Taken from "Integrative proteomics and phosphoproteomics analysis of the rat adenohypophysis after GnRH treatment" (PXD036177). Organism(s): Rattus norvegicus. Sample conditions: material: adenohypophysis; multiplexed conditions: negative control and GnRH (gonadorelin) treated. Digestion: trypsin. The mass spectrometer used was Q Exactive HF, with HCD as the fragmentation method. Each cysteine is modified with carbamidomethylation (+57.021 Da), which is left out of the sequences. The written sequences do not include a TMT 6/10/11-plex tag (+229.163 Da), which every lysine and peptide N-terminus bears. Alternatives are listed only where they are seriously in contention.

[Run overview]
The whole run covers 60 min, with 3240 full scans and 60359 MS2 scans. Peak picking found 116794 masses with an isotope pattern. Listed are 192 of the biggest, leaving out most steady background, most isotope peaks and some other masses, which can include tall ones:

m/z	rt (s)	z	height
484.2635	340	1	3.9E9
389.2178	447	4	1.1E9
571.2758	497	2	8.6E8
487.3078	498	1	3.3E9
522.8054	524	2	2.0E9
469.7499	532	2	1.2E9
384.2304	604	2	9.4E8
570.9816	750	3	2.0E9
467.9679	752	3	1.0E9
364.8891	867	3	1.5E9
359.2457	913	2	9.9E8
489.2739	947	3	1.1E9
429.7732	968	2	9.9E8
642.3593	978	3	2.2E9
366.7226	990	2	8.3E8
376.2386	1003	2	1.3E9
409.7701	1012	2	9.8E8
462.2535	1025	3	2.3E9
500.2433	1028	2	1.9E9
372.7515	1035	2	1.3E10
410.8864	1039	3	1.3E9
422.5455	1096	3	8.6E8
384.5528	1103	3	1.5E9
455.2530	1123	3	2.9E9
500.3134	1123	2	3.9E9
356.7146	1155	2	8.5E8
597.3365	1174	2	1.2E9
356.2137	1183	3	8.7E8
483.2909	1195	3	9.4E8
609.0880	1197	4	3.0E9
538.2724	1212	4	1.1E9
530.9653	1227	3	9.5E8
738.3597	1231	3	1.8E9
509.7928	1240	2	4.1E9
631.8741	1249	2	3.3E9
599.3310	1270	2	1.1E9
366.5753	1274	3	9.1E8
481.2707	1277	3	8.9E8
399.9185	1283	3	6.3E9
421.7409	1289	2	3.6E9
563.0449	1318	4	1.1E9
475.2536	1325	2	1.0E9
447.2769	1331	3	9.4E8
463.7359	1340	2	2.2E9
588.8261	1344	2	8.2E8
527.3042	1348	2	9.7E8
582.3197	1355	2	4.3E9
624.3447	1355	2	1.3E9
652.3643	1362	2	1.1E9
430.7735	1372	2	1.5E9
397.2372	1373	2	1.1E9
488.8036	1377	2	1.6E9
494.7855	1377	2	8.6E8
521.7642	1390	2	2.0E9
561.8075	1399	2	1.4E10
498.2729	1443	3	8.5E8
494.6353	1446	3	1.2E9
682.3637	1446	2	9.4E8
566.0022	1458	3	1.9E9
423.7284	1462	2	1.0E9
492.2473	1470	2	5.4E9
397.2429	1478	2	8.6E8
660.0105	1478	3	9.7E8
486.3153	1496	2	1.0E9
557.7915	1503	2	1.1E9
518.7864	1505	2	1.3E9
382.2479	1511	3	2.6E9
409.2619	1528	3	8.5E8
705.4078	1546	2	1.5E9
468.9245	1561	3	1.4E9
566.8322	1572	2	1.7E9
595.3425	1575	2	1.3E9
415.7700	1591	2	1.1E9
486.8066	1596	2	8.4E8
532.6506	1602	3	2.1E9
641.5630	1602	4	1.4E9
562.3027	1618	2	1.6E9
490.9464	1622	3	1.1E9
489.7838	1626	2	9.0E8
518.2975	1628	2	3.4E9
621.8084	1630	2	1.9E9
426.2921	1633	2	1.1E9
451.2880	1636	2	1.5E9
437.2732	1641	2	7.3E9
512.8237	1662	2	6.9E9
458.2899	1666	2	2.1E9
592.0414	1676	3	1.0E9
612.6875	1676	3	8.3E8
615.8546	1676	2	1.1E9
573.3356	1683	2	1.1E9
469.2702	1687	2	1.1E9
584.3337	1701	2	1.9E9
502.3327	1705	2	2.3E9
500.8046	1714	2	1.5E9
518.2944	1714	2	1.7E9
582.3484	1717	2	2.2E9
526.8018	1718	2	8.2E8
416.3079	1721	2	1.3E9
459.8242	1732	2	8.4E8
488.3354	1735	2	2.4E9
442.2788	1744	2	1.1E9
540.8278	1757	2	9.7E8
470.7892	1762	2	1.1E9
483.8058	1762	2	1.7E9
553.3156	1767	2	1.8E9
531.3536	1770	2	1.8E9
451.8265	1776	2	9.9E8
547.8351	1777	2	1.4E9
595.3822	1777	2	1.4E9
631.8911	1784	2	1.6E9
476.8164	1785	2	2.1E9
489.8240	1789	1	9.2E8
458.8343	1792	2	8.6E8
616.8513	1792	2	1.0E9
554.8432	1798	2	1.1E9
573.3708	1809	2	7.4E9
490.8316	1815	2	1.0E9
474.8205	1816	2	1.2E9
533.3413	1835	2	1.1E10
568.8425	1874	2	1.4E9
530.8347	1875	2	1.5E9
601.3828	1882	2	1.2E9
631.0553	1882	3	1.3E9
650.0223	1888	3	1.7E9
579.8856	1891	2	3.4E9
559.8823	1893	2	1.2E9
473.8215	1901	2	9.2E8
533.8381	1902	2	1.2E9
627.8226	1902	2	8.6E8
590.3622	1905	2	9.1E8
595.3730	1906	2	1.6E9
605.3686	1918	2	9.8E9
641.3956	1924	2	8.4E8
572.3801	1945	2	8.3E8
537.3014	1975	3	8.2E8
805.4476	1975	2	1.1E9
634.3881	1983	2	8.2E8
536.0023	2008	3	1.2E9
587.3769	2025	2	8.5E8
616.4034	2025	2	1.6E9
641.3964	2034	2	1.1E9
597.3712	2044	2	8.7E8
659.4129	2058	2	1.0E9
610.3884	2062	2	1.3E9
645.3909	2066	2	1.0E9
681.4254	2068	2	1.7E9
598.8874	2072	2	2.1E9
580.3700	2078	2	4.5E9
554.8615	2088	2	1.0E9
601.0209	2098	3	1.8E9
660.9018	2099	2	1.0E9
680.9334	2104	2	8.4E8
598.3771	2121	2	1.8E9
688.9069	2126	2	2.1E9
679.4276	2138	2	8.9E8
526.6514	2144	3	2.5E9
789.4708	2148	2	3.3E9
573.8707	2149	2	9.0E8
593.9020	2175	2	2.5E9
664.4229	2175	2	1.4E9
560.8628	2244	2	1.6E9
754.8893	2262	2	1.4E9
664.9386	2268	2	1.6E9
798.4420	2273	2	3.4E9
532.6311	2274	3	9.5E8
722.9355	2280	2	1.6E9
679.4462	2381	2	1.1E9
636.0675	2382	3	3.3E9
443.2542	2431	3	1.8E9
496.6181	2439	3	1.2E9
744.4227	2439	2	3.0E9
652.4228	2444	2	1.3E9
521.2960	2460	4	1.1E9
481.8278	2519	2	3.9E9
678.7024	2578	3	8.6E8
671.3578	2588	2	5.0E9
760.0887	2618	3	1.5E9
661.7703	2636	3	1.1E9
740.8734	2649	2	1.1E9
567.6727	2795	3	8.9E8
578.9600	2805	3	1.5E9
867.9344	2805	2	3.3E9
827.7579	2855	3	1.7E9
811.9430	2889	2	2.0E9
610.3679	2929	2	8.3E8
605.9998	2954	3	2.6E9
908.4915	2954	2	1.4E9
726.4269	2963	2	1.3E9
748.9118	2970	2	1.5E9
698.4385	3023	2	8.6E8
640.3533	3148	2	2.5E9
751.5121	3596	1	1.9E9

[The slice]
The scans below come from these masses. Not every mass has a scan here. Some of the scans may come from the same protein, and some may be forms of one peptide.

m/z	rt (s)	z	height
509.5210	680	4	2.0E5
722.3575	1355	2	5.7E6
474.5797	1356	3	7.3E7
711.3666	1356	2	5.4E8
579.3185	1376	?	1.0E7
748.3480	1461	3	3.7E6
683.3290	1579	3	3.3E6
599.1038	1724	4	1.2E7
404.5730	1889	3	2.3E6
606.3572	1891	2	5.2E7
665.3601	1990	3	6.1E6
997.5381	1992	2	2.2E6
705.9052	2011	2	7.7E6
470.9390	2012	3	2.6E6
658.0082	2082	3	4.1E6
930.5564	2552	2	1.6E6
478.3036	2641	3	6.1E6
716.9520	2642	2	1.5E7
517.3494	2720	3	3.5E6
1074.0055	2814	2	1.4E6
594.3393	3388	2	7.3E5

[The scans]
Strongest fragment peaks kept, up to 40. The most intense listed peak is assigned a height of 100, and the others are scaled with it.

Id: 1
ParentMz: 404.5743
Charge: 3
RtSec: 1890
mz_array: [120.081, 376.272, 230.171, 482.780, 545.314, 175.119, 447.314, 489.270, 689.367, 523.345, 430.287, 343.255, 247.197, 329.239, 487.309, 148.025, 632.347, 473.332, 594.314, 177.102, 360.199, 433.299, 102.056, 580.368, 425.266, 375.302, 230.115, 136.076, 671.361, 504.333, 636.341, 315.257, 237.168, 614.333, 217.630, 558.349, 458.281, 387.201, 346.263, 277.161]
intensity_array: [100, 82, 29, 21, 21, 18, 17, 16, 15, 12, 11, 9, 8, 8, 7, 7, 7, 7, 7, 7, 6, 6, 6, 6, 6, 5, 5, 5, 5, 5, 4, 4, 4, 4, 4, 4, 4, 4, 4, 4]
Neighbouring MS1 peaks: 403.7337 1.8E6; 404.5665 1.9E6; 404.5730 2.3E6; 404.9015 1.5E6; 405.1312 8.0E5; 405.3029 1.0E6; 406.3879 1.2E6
Interpretation: LSDSGFK (very strong, 99%)
From: Fibronectin (Fn1, P04937)
Fragment annotation: 120.08 Imm-F, 376.27 y1+, 230.17 whole tag, 545.31 b3+, 689.37 b5+, 523.35 y2+, 430.29 b2+, 343.26 b1+, 632.35 b4+, 580.37 y3+, 671.36 b5-H2O+, 315.26 a1+, 614.33 b4-H2O+

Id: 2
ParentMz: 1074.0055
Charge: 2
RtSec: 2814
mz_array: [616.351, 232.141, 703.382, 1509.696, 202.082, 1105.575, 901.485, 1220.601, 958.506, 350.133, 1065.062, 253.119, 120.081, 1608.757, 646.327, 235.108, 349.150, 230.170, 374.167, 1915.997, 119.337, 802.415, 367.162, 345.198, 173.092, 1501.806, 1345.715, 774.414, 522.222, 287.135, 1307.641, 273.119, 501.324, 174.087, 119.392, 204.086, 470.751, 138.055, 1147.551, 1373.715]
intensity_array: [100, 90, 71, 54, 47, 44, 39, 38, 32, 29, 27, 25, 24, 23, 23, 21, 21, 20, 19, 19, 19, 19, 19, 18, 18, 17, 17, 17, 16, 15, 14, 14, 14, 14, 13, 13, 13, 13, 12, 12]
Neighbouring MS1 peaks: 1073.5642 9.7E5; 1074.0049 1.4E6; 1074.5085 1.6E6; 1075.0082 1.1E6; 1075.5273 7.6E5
Interpretation: TGLDSPTGFDSSDVTANSF (very strong, 99%)
From: Fibronectin (Fn1, P04937)
Fragment annotation: 616.35 b4+, 703.38 b5+, 1509.70 b13+, 202.08 NS internal, 1105.58 b9+, 901.49 b7+, 1220.60 b10+, 958.51 b8+, 350.13 y3-NH3+, 253.12 y2+, 120.08 Imm-F, 1608.76 b14+, 235.11 y2-H2O+, 349.15 y3-H2O+, 230.17 whole tag, 374.17 TANS internal, 367.16 y3+, 173.09 TA internal, 522.22 y5-NH3+, 287.14 TAN internal, 1307.64 b11+, 273.12 ANS internal, 501.32 b3+, 174.09 NS-CO internal

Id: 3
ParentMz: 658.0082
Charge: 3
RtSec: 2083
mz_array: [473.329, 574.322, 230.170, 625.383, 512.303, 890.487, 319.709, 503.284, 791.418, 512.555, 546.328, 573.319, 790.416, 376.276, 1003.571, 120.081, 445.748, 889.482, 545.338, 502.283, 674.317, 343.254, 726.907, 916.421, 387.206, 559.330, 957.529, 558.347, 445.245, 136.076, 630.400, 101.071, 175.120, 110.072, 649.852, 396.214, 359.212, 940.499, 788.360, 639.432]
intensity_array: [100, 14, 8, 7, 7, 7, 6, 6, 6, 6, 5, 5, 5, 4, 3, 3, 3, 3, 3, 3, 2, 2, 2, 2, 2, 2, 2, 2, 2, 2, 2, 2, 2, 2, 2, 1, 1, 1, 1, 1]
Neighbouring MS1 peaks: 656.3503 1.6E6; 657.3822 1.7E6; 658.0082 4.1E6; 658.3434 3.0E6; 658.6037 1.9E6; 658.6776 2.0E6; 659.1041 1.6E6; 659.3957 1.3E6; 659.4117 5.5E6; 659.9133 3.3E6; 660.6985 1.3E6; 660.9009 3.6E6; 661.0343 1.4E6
Interpretation: EAEDNQVFGDLPRPR (strong, 90%)
From: AKT1 substrate 1 (Proline-rich) (Predicted), isoform CRA_e (Akt1s1_predicted, A6JAT0)
Fragment annotation: 230.17 whole tag, 319.71 y5++, 120.08 Imm-F, 674.32 b4+, 916.42 b6+, 957.53 y8+, 101.07 Imm-Q, 175.12 y1+, 649.85 y11++, 359.21 b1+, 940.50 y8-NH3+, 788.36 b5+

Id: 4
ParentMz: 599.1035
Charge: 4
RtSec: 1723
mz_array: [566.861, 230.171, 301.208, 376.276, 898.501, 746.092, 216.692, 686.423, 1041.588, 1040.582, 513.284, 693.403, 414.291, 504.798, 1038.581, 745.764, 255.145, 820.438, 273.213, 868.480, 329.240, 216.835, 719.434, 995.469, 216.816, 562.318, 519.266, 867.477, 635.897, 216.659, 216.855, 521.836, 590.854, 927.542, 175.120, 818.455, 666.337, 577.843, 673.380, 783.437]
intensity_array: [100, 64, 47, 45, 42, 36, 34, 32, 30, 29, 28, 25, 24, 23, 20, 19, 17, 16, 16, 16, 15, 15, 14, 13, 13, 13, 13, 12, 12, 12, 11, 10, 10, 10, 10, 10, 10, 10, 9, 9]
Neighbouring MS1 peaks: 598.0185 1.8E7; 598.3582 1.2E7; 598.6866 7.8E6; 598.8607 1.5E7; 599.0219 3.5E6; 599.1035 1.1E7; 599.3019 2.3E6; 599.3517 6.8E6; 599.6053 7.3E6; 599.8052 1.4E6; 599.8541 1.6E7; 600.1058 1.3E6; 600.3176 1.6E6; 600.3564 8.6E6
Interpretation: KAPSSLIDDCKDK (strong, 90%)
From: TBC1 domain family member 4 (Tbc1d4, D3ZGN0)
Fragment annotation: 230.17 whole tag, 376.28 y1+, 693.40 b9++, 504.80 y4++, 868.48 y11++, 562.32 y5++, 635.90 b8++, 521.84 b6++, 673.38 b12+++

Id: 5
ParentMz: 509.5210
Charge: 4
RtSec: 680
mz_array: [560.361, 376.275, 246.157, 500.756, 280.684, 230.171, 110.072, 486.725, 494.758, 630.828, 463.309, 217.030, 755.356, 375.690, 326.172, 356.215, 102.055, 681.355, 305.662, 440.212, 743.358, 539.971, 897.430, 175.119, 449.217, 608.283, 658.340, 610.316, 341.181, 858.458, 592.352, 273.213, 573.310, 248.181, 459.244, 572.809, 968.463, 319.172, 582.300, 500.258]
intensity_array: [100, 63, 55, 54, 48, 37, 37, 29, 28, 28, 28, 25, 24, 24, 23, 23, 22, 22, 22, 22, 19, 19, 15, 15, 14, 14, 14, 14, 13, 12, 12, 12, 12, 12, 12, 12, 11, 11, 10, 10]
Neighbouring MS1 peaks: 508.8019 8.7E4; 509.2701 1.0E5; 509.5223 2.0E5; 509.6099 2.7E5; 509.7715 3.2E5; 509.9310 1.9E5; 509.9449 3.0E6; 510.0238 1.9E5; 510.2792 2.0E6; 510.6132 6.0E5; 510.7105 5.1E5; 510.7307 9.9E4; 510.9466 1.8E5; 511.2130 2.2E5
Interpretation: HASAPSHVQPSDSEK (strong, 90%)
From: TBC1 domain family member 4 (Tbc1d4, D3ZGN0)
Fragment annotation: 376.28 y1+, 230.17 whole tag, 110.07 Imm-H, 102.06 Imm-E, 592.35 y3+, 573.31 b9++ M+1, 459.24 b7++, 572.81 b9++
Probably co-isolated: HGDAASEAPSK [z=3] - 463.31 y2+, 560.36 y3+, 610.32 b4+, 681.36 b5+, 897.43 b7+, 968.46 b8+

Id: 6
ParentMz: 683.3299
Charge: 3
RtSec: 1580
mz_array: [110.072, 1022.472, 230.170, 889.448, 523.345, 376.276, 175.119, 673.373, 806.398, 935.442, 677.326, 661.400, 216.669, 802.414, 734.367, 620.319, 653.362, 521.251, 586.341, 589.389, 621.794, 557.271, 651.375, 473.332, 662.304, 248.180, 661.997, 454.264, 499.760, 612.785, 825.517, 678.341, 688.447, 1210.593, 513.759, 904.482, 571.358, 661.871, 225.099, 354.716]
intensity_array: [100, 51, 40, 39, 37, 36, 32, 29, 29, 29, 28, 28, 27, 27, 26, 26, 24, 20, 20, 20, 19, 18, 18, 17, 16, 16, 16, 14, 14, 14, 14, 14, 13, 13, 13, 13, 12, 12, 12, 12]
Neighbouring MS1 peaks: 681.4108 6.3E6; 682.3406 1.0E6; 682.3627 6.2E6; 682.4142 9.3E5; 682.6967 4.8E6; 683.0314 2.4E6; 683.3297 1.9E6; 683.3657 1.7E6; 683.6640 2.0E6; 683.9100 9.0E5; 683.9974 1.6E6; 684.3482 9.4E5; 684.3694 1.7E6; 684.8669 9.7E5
Interpretation: TVQDESHSEWVSCVR (very strong, 99%)
From: Small ribosomal subunit protein RACK1 (Rack1, P63245)
Fragment annotation: 110.07 Imm-H, 1022.47 y8+, 230.17 whole tag, 889.45 b6+, 175.12 y1+, 673.37 b4+, 806.40 y6+, 935.44 y7+, 677.33 prec-H2O+++, 802.41 b5+, 620.32 y5+, 521.25 y4+, 621.79 b9++, 557.27 b8++, 612.79 b9-H2O++, 513.76 b7++, 225.10 SH internal

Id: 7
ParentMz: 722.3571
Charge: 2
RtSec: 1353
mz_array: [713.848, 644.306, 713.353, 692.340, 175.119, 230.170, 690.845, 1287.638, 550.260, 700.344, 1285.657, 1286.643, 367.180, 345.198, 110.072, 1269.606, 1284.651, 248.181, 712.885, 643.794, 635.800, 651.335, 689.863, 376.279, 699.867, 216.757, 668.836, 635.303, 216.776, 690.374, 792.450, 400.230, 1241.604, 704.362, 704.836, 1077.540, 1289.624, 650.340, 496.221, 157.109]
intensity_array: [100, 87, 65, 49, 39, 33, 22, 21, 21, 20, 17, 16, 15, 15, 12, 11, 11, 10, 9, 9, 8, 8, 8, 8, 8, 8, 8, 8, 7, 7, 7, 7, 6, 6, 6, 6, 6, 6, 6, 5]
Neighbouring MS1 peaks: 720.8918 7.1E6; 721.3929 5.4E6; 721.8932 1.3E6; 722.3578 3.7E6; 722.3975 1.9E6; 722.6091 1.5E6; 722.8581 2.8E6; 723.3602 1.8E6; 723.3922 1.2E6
Interpretation: DETNYGIPQR + a sodium ion in place of a proton (+21.982 Da) (site open) (very weak, 35%); alternatively anything else (moderate, 65%)
From: Small ribosomal subunit protein RACK1 (Rack1, P63245), if the peptide is right
Fragment annotation: 713.85 prec-NH3++, 713.35 prec-H2O++, 175.12 y1+, 230.17 whole tag, 367.18 b1+, 1269.61 b9+, 400.23 y3+, 1241.60 a9+, 1077.54 y9+, 496.22 b2+, 157.11 y1-H2O+

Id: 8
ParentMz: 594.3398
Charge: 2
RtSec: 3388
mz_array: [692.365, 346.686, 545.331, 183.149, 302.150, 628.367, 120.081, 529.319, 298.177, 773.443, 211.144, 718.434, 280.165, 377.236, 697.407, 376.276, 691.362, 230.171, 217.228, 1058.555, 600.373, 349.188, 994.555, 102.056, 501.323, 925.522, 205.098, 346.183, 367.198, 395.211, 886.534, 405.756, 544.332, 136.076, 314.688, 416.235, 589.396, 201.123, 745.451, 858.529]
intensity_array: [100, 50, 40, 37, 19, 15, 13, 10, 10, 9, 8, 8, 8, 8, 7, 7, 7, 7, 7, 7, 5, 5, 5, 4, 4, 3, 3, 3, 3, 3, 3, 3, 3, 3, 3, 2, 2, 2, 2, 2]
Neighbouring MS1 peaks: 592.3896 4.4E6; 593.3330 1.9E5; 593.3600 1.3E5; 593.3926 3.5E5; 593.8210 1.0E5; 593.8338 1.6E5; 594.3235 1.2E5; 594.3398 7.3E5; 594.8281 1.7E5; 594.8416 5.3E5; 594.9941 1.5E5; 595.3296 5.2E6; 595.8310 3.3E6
Interpretation: TTLPMLPW (very weak, 30%); alternatively anything else (moderate, 70%)
From: TBC1 domain family member 4 (Tbc1d4, D3ZGN0), if the peptide is right
Fragment annotation: 302.15 y2+, 773.44 b5+, 230.17 whole tag, 205.10 y1+, 886.53 b6+, 745.45 a5+, 858.53 a6+

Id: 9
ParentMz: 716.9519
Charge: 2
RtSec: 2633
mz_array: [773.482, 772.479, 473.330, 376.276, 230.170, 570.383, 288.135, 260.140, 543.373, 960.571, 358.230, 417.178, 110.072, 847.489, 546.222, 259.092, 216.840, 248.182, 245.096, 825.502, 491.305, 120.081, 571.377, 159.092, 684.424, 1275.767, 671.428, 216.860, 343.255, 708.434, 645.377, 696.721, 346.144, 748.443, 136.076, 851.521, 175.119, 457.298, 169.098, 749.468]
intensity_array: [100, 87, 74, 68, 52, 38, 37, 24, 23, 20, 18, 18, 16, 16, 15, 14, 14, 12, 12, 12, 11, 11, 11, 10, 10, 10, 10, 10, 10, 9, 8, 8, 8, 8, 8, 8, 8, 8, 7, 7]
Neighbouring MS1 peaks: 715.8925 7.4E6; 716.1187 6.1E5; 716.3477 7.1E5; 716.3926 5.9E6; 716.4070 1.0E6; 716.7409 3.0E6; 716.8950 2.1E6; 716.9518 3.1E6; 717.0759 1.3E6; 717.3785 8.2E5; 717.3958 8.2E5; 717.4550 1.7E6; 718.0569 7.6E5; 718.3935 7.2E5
Interpretation: QVNLYIPK (strong, 95%)
From: Corticosteroid-binding globulin (Serpina6, P31211)
Fragment annotation: 473.33 y2+, 376.28 y1+, 230.17 whole tag, 960.57 b6+, 358.23 b1+, 847.49 b5+, 684.42 b4+, 708.43 prec-NH3++, 136.08 Imm-Y, 457.30 b2+

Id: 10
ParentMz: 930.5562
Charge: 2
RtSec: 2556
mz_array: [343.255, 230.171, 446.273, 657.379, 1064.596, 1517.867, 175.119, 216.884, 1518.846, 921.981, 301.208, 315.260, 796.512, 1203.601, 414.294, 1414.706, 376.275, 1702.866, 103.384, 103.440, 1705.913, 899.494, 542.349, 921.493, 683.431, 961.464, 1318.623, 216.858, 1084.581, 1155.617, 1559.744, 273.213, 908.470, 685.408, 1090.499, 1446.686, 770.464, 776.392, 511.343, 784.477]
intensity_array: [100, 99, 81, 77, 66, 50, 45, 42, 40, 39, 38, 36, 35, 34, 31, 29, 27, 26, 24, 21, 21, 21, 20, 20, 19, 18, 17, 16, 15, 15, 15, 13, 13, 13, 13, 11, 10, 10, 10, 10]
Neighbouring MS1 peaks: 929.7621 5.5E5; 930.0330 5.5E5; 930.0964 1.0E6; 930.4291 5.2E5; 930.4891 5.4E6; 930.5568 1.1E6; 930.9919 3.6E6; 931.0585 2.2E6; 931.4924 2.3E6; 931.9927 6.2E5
Interpretation: LPATALPTQQYAK (strong, 90%)
From: AKT1 substrate 1 (Proline-rich) (Predicted), isoform CRA_e (Akt1s1_predicted, A6JAT0)
Fragment annotation: 343.26 b1+, 230.17 whole tag, 1064.60 y7+, 1517.87 y12+, 315.26 a1+, 796.51 b6+, 376.28 y1+, 683.43 b5+, 511.34 b3+
Probably co-isolated: ALQDLENAASGDATVR [z=2] - 175.12 y1+, 414.29 b2+, 446.27 y4+, 542.35 b3+, 657.38 b4+, 770.46 b5+, 776.39 y8+, 1084.58 b8+, 1155.62 b9+, 1203.60 y12+, 1318.62 y13+, 1414.71 b12+, 1446.69 y14+

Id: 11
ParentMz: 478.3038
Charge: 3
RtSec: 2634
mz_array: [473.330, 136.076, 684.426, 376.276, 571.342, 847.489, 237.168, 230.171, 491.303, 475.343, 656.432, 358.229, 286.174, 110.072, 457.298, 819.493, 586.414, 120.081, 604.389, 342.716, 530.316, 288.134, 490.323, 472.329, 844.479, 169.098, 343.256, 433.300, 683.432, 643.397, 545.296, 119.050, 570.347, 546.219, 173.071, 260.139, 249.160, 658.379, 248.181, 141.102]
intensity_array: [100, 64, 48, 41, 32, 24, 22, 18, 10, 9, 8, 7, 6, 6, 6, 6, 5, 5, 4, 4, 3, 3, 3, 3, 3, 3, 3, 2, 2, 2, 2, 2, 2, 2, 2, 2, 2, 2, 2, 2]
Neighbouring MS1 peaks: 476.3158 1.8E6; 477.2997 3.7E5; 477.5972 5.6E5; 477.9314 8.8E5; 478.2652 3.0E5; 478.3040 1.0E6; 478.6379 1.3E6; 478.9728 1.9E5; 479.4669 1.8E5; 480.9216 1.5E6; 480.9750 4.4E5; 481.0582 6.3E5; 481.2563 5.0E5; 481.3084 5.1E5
The same neutral mass as scan 9, at another charge and at about the same time. Recurring here: that scan's b1+, b2+, b4+, b5+, y1+ and y2+.
Interpretation: QVNLYIPK (very strong, 99%)
From: Corticosteroid-binding globulin (Serpina6, P31211)
Fragment annotation: 473.33 y2+, 136.08 Imm-Y, 684.43 b4+, 376.28 y1+, 571.34 b3+, 847.49 b5+, 237.17 y2++, 230.17 whole tag, 656.43 a4+, 358.23 b1+, 457.30 b2+, 819.49 a5+, 586.41 y3+

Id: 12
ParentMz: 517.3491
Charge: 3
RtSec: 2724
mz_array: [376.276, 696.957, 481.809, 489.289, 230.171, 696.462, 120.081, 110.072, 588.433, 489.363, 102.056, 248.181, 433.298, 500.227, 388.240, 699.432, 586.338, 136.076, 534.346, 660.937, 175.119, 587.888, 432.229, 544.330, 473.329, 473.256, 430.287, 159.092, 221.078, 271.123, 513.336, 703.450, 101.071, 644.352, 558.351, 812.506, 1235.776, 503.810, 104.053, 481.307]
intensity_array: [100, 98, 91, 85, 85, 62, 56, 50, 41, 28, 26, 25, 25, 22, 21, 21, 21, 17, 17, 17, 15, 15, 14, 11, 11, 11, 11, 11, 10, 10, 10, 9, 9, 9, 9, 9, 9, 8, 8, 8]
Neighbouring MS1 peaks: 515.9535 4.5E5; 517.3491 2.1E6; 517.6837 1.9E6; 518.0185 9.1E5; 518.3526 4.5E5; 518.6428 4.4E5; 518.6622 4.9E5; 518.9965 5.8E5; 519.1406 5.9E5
Interpretation: FKLDVLK (strong, 90%)
From: TBC1 domain family member 4 (Tbc1d4, D3ZGN0)
Fragment annotation: 376.28 y1+, 481.81 b4++, 230.17 whole tag, 120.08 Imm-F, 588.43 y3+, 489.36 y2+, 587.89 b6++, 703.45 y4+

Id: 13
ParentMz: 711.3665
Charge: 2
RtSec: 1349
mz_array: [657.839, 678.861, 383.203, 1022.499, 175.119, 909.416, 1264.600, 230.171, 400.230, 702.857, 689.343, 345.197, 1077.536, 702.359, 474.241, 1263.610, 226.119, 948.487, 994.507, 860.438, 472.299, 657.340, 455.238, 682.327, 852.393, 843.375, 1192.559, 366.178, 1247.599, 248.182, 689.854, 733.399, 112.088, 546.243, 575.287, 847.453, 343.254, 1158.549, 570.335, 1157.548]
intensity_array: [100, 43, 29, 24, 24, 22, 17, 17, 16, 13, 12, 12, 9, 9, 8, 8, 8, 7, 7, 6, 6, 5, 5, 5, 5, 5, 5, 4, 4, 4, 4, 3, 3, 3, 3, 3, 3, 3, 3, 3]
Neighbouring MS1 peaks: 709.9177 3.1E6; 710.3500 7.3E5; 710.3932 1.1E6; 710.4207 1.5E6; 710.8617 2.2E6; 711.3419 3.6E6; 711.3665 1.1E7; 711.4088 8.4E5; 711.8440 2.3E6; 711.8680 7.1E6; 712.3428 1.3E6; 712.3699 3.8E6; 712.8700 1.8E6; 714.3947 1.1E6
Interpretation: DETNYGIPQR (very strong, 99%)
From: Small ribosomal subunit protein RACK1 (Rack1, P63245)
Fragment annotation: 383.20 y3-NH3+, 1022.50 b7+, 175.12 y1+, 909.42 b6+, 230.17 whole tag, 400.23 y3+, 702.86 prec-NH3++, 345.20 b1+, 1077.54 y9+, 702.36 prec-H2O++, 474.24 b2+, 226.12 PQ internal, 948.49 y8+, 994.51 a7+, 852.39 b5+, 1247.60 b9+, 733.40 y6+, 112.09 Imm-R-NH3, 575.29 b3+, 570.34 y5+

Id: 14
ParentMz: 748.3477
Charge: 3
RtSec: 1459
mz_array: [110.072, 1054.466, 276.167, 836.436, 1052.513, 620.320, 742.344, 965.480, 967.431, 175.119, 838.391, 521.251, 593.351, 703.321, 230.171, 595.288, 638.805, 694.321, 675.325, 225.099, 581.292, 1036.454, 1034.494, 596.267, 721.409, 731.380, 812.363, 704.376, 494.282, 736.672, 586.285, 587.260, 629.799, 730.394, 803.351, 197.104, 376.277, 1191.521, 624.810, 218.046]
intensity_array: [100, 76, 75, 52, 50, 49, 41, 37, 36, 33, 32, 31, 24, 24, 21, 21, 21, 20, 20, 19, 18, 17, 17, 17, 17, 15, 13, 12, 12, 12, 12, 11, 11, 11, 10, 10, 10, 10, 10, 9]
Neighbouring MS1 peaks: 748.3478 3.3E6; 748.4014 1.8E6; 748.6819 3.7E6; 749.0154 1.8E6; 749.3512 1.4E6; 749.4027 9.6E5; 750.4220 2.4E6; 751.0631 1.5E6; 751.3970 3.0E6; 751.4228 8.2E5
Compared with scan 6, the neutral mass is about 195.05 Da heavier. The peaks in common include scan 6's y1+, y4+ and y5+.
Interpretation: YTVQDESHSEW[Dioxidation]VSCVR (strong, 90%)
From: Small ribosomal subunit protein RACK1 (Rack1, P63245)
Fragment annotation: 110.07 Imm-H, 1054.47 y8+, 836.44 b5+, 1052.51 b7+, 620.32 y5+, 742.34 prec-H2O+++, 965.48 b6+, 967.43 y7+, 175.12 y1+, 838.39 y6+, 521.25 y4+, 593.35 b3+, 703.32 b10++, 230.17 whole tag, 595.29 b8++, 638.81 b9++, 694.32 b10-H2O++, 225.10 SH internal, 1036.45 y8-H2O+, 1034.49 b7-H2O+, 596.27 y9++, 721.41 b4+, 812.36 b11++, 704.38 b4-NH3+, 494.28 b2+, 586.29 b8-H2O++, 587.26 y9-H2O++, 629.80 b9-H2O++, 803.35 b11-H2O++, 197.10 SH-CO internal, 1191.52 y9+

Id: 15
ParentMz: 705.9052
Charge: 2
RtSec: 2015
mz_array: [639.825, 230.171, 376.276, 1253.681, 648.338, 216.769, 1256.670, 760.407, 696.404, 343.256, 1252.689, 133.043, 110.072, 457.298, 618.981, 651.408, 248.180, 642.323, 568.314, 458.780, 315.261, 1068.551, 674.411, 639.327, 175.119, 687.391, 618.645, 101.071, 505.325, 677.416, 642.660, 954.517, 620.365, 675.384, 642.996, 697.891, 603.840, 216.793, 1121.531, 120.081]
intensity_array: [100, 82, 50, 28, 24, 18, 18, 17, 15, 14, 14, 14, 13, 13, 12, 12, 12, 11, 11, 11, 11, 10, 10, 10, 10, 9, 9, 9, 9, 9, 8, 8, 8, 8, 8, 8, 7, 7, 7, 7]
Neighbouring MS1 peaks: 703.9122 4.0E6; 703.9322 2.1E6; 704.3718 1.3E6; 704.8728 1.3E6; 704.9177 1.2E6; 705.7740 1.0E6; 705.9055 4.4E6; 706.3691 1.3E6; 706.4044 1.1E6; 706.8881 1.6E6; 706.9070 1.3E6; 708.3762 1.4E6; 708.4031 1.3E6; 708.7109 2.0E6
Interpretation: LNTSDFQK (very strong, 99%)
From: AKT1 substrate 1 (Proline-rich) (Predicted), isoform CRA_e (Akt1s1_predicted, A6JAT0)
Fragment annotation: 230.17 whole tag, 376.28 y1+, 760.41 b5+, 343.26 b1+, 457.30 b2+, 651.41 y3+, 315.26 a1+, 1068.55 y7+, 101.07 Imm-Q, 954.52 y6+, 120.08 Imm-F

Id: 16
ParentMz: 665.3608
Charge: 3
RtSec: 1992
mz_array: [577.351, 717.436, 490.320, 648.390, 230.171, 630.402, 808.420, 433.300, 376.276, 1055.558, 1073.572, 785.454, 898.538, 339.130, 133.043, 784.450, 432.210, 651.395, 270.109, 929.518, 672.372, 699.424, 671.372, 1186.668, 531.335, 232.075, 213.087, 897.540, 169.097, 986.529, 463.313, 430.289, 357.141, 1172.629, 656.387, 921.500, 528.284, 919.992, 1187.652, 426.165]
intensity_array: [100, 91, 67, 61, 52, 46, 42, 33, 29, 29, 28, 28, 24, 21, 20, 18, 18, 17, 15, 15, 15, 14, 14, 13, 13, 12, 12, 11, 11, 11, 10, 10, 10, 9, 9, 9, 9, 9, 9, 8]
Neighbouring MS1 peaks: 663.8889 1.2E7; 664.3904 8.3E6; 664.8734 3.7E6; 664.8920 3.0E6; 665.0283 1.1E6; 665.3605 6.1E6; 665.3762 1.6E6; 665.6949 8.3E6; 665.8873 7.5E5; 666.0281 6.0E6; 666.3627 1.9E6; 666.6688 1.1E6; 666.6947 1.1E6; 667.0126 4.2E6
Interpretation: TVTVSPDGSLCASGGK (very strong, 99%)
From: Small ribosomal subunit protein RACK1 (Rack1, P63245)
Fragment annotation: 577.35 y4+, 717.44 b5+, 490.32 y3+, 648.39 y5+, 230.17 whole tag, 630.40 b4+, 808.42 y6+, 433.30 y2+, 376.28 y1+, 1055.56 b9-H2O+, 1073.57 b9+, 133.04 Imm-C(cam), 270.11 PDG internal, 929.52 b7+, 699.42 b5-H2O+, 531.34 b3+, 232.08 CA internal, 213.09 PD internal, 986.53 b8+, 430.29 b2+, 357.14 SPDG internal, 921.50 y7+

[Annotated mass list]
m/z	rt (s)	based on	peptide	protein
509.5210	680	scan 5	HASAPSHVQPSDSEK	Tbc1d4
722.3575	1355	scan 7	DETNYGIPQR with a sodium ion in place of a proton (+21.982 Da); the site is not settled (only a guess)	Rack1, if the peptide is right
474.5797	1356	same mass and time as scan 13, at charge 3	DETNYGIPQR	Rack1
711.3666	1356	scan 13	DETNYGIPQR	Rack1
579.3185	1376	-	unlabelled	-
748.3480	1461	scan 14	YTVQDESHSEW[Dioxidation]VSCVR	Rack1
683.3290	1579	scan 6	TVQDESHSEWVSCVR	Rack1
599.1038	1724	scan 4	KAPSSLIDDCKDK	Tbc1d4
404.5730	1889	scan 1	LSDSGFK	Fn1
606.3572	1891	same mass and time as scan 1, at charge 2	LSDSGFK	Fn1
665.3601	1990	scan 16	TVTVSPDGSLCASGGK	Rack1
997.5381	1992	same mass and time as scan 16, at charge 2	TVTVSPDGSLCASGGK	Rack1
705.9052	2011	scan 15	LNTSDFQK	AKT1 substrate 1 (Proline-rich) (Predicted), isoform CRA_e (A6JAT0)
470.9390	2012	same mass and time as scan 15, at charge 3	LNTSDFQK	AKT1 substrate 1 (Proline-rich) (Predicted), isoform CRA_e (A6JAT0)
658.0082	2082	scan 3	EAEDNQVFGDLPRPR	AKT1 substrate 1 (Proline-rich) (Predicted), isoform CRA_e (A6JAT0)
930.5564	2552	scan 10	LPATALPTQQYAK	AKT1 substrate 1 (Proline-rich) (Predicted), isoform CRA_e (A6JAT0)
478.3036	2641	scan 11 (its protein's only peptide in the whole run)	QVNLYIPK	Serpina6 (rests on one peptide)
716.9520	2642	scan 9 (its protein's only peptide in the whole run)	QVNLYIPK	Serpina6 (rests on one peptide)
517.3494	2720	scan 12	FKLDVLK	Tbc1d4
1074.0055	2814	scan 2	TGLDSPTGFDSSDVTANSF	Fn1
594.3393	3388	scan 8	TTLPMLPW (only a guess)	Tbc1d4, if the peptide is right

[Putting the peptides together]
- Scans 1 and 2: 2 peptides of Fibronectin (Fn1, P04937). These scans cover residues 1446-1464 and 2314-2320 of its 2477 residues.
- Scans 3, 10 and 15: 3 peptides of AKT1 substrate 1 (Proline-rich) (Predicted), isoform CRA_e (Akt1s1_predicted, A6JAT0). These scans cover residues 256-268 and 315-337 of its 342 residues.
- Scans 4, 5 and 12: 3 peptides of TBC1 domain family member 4 (Tbc1d4, D3ZGN0). These scans cover residues 216-228, 348-362 and 563-569 of its 1308 residues. Scan 8 may belong here too.
- Scans 6, 13, 14 and 16: 4 peptides of Small ribosomal subunit protein RACK1 (Rack1, P63245). These scans cover residues 48-57, 140-155 and 197-212 of its 317 residues. Scan 7 may belong here too.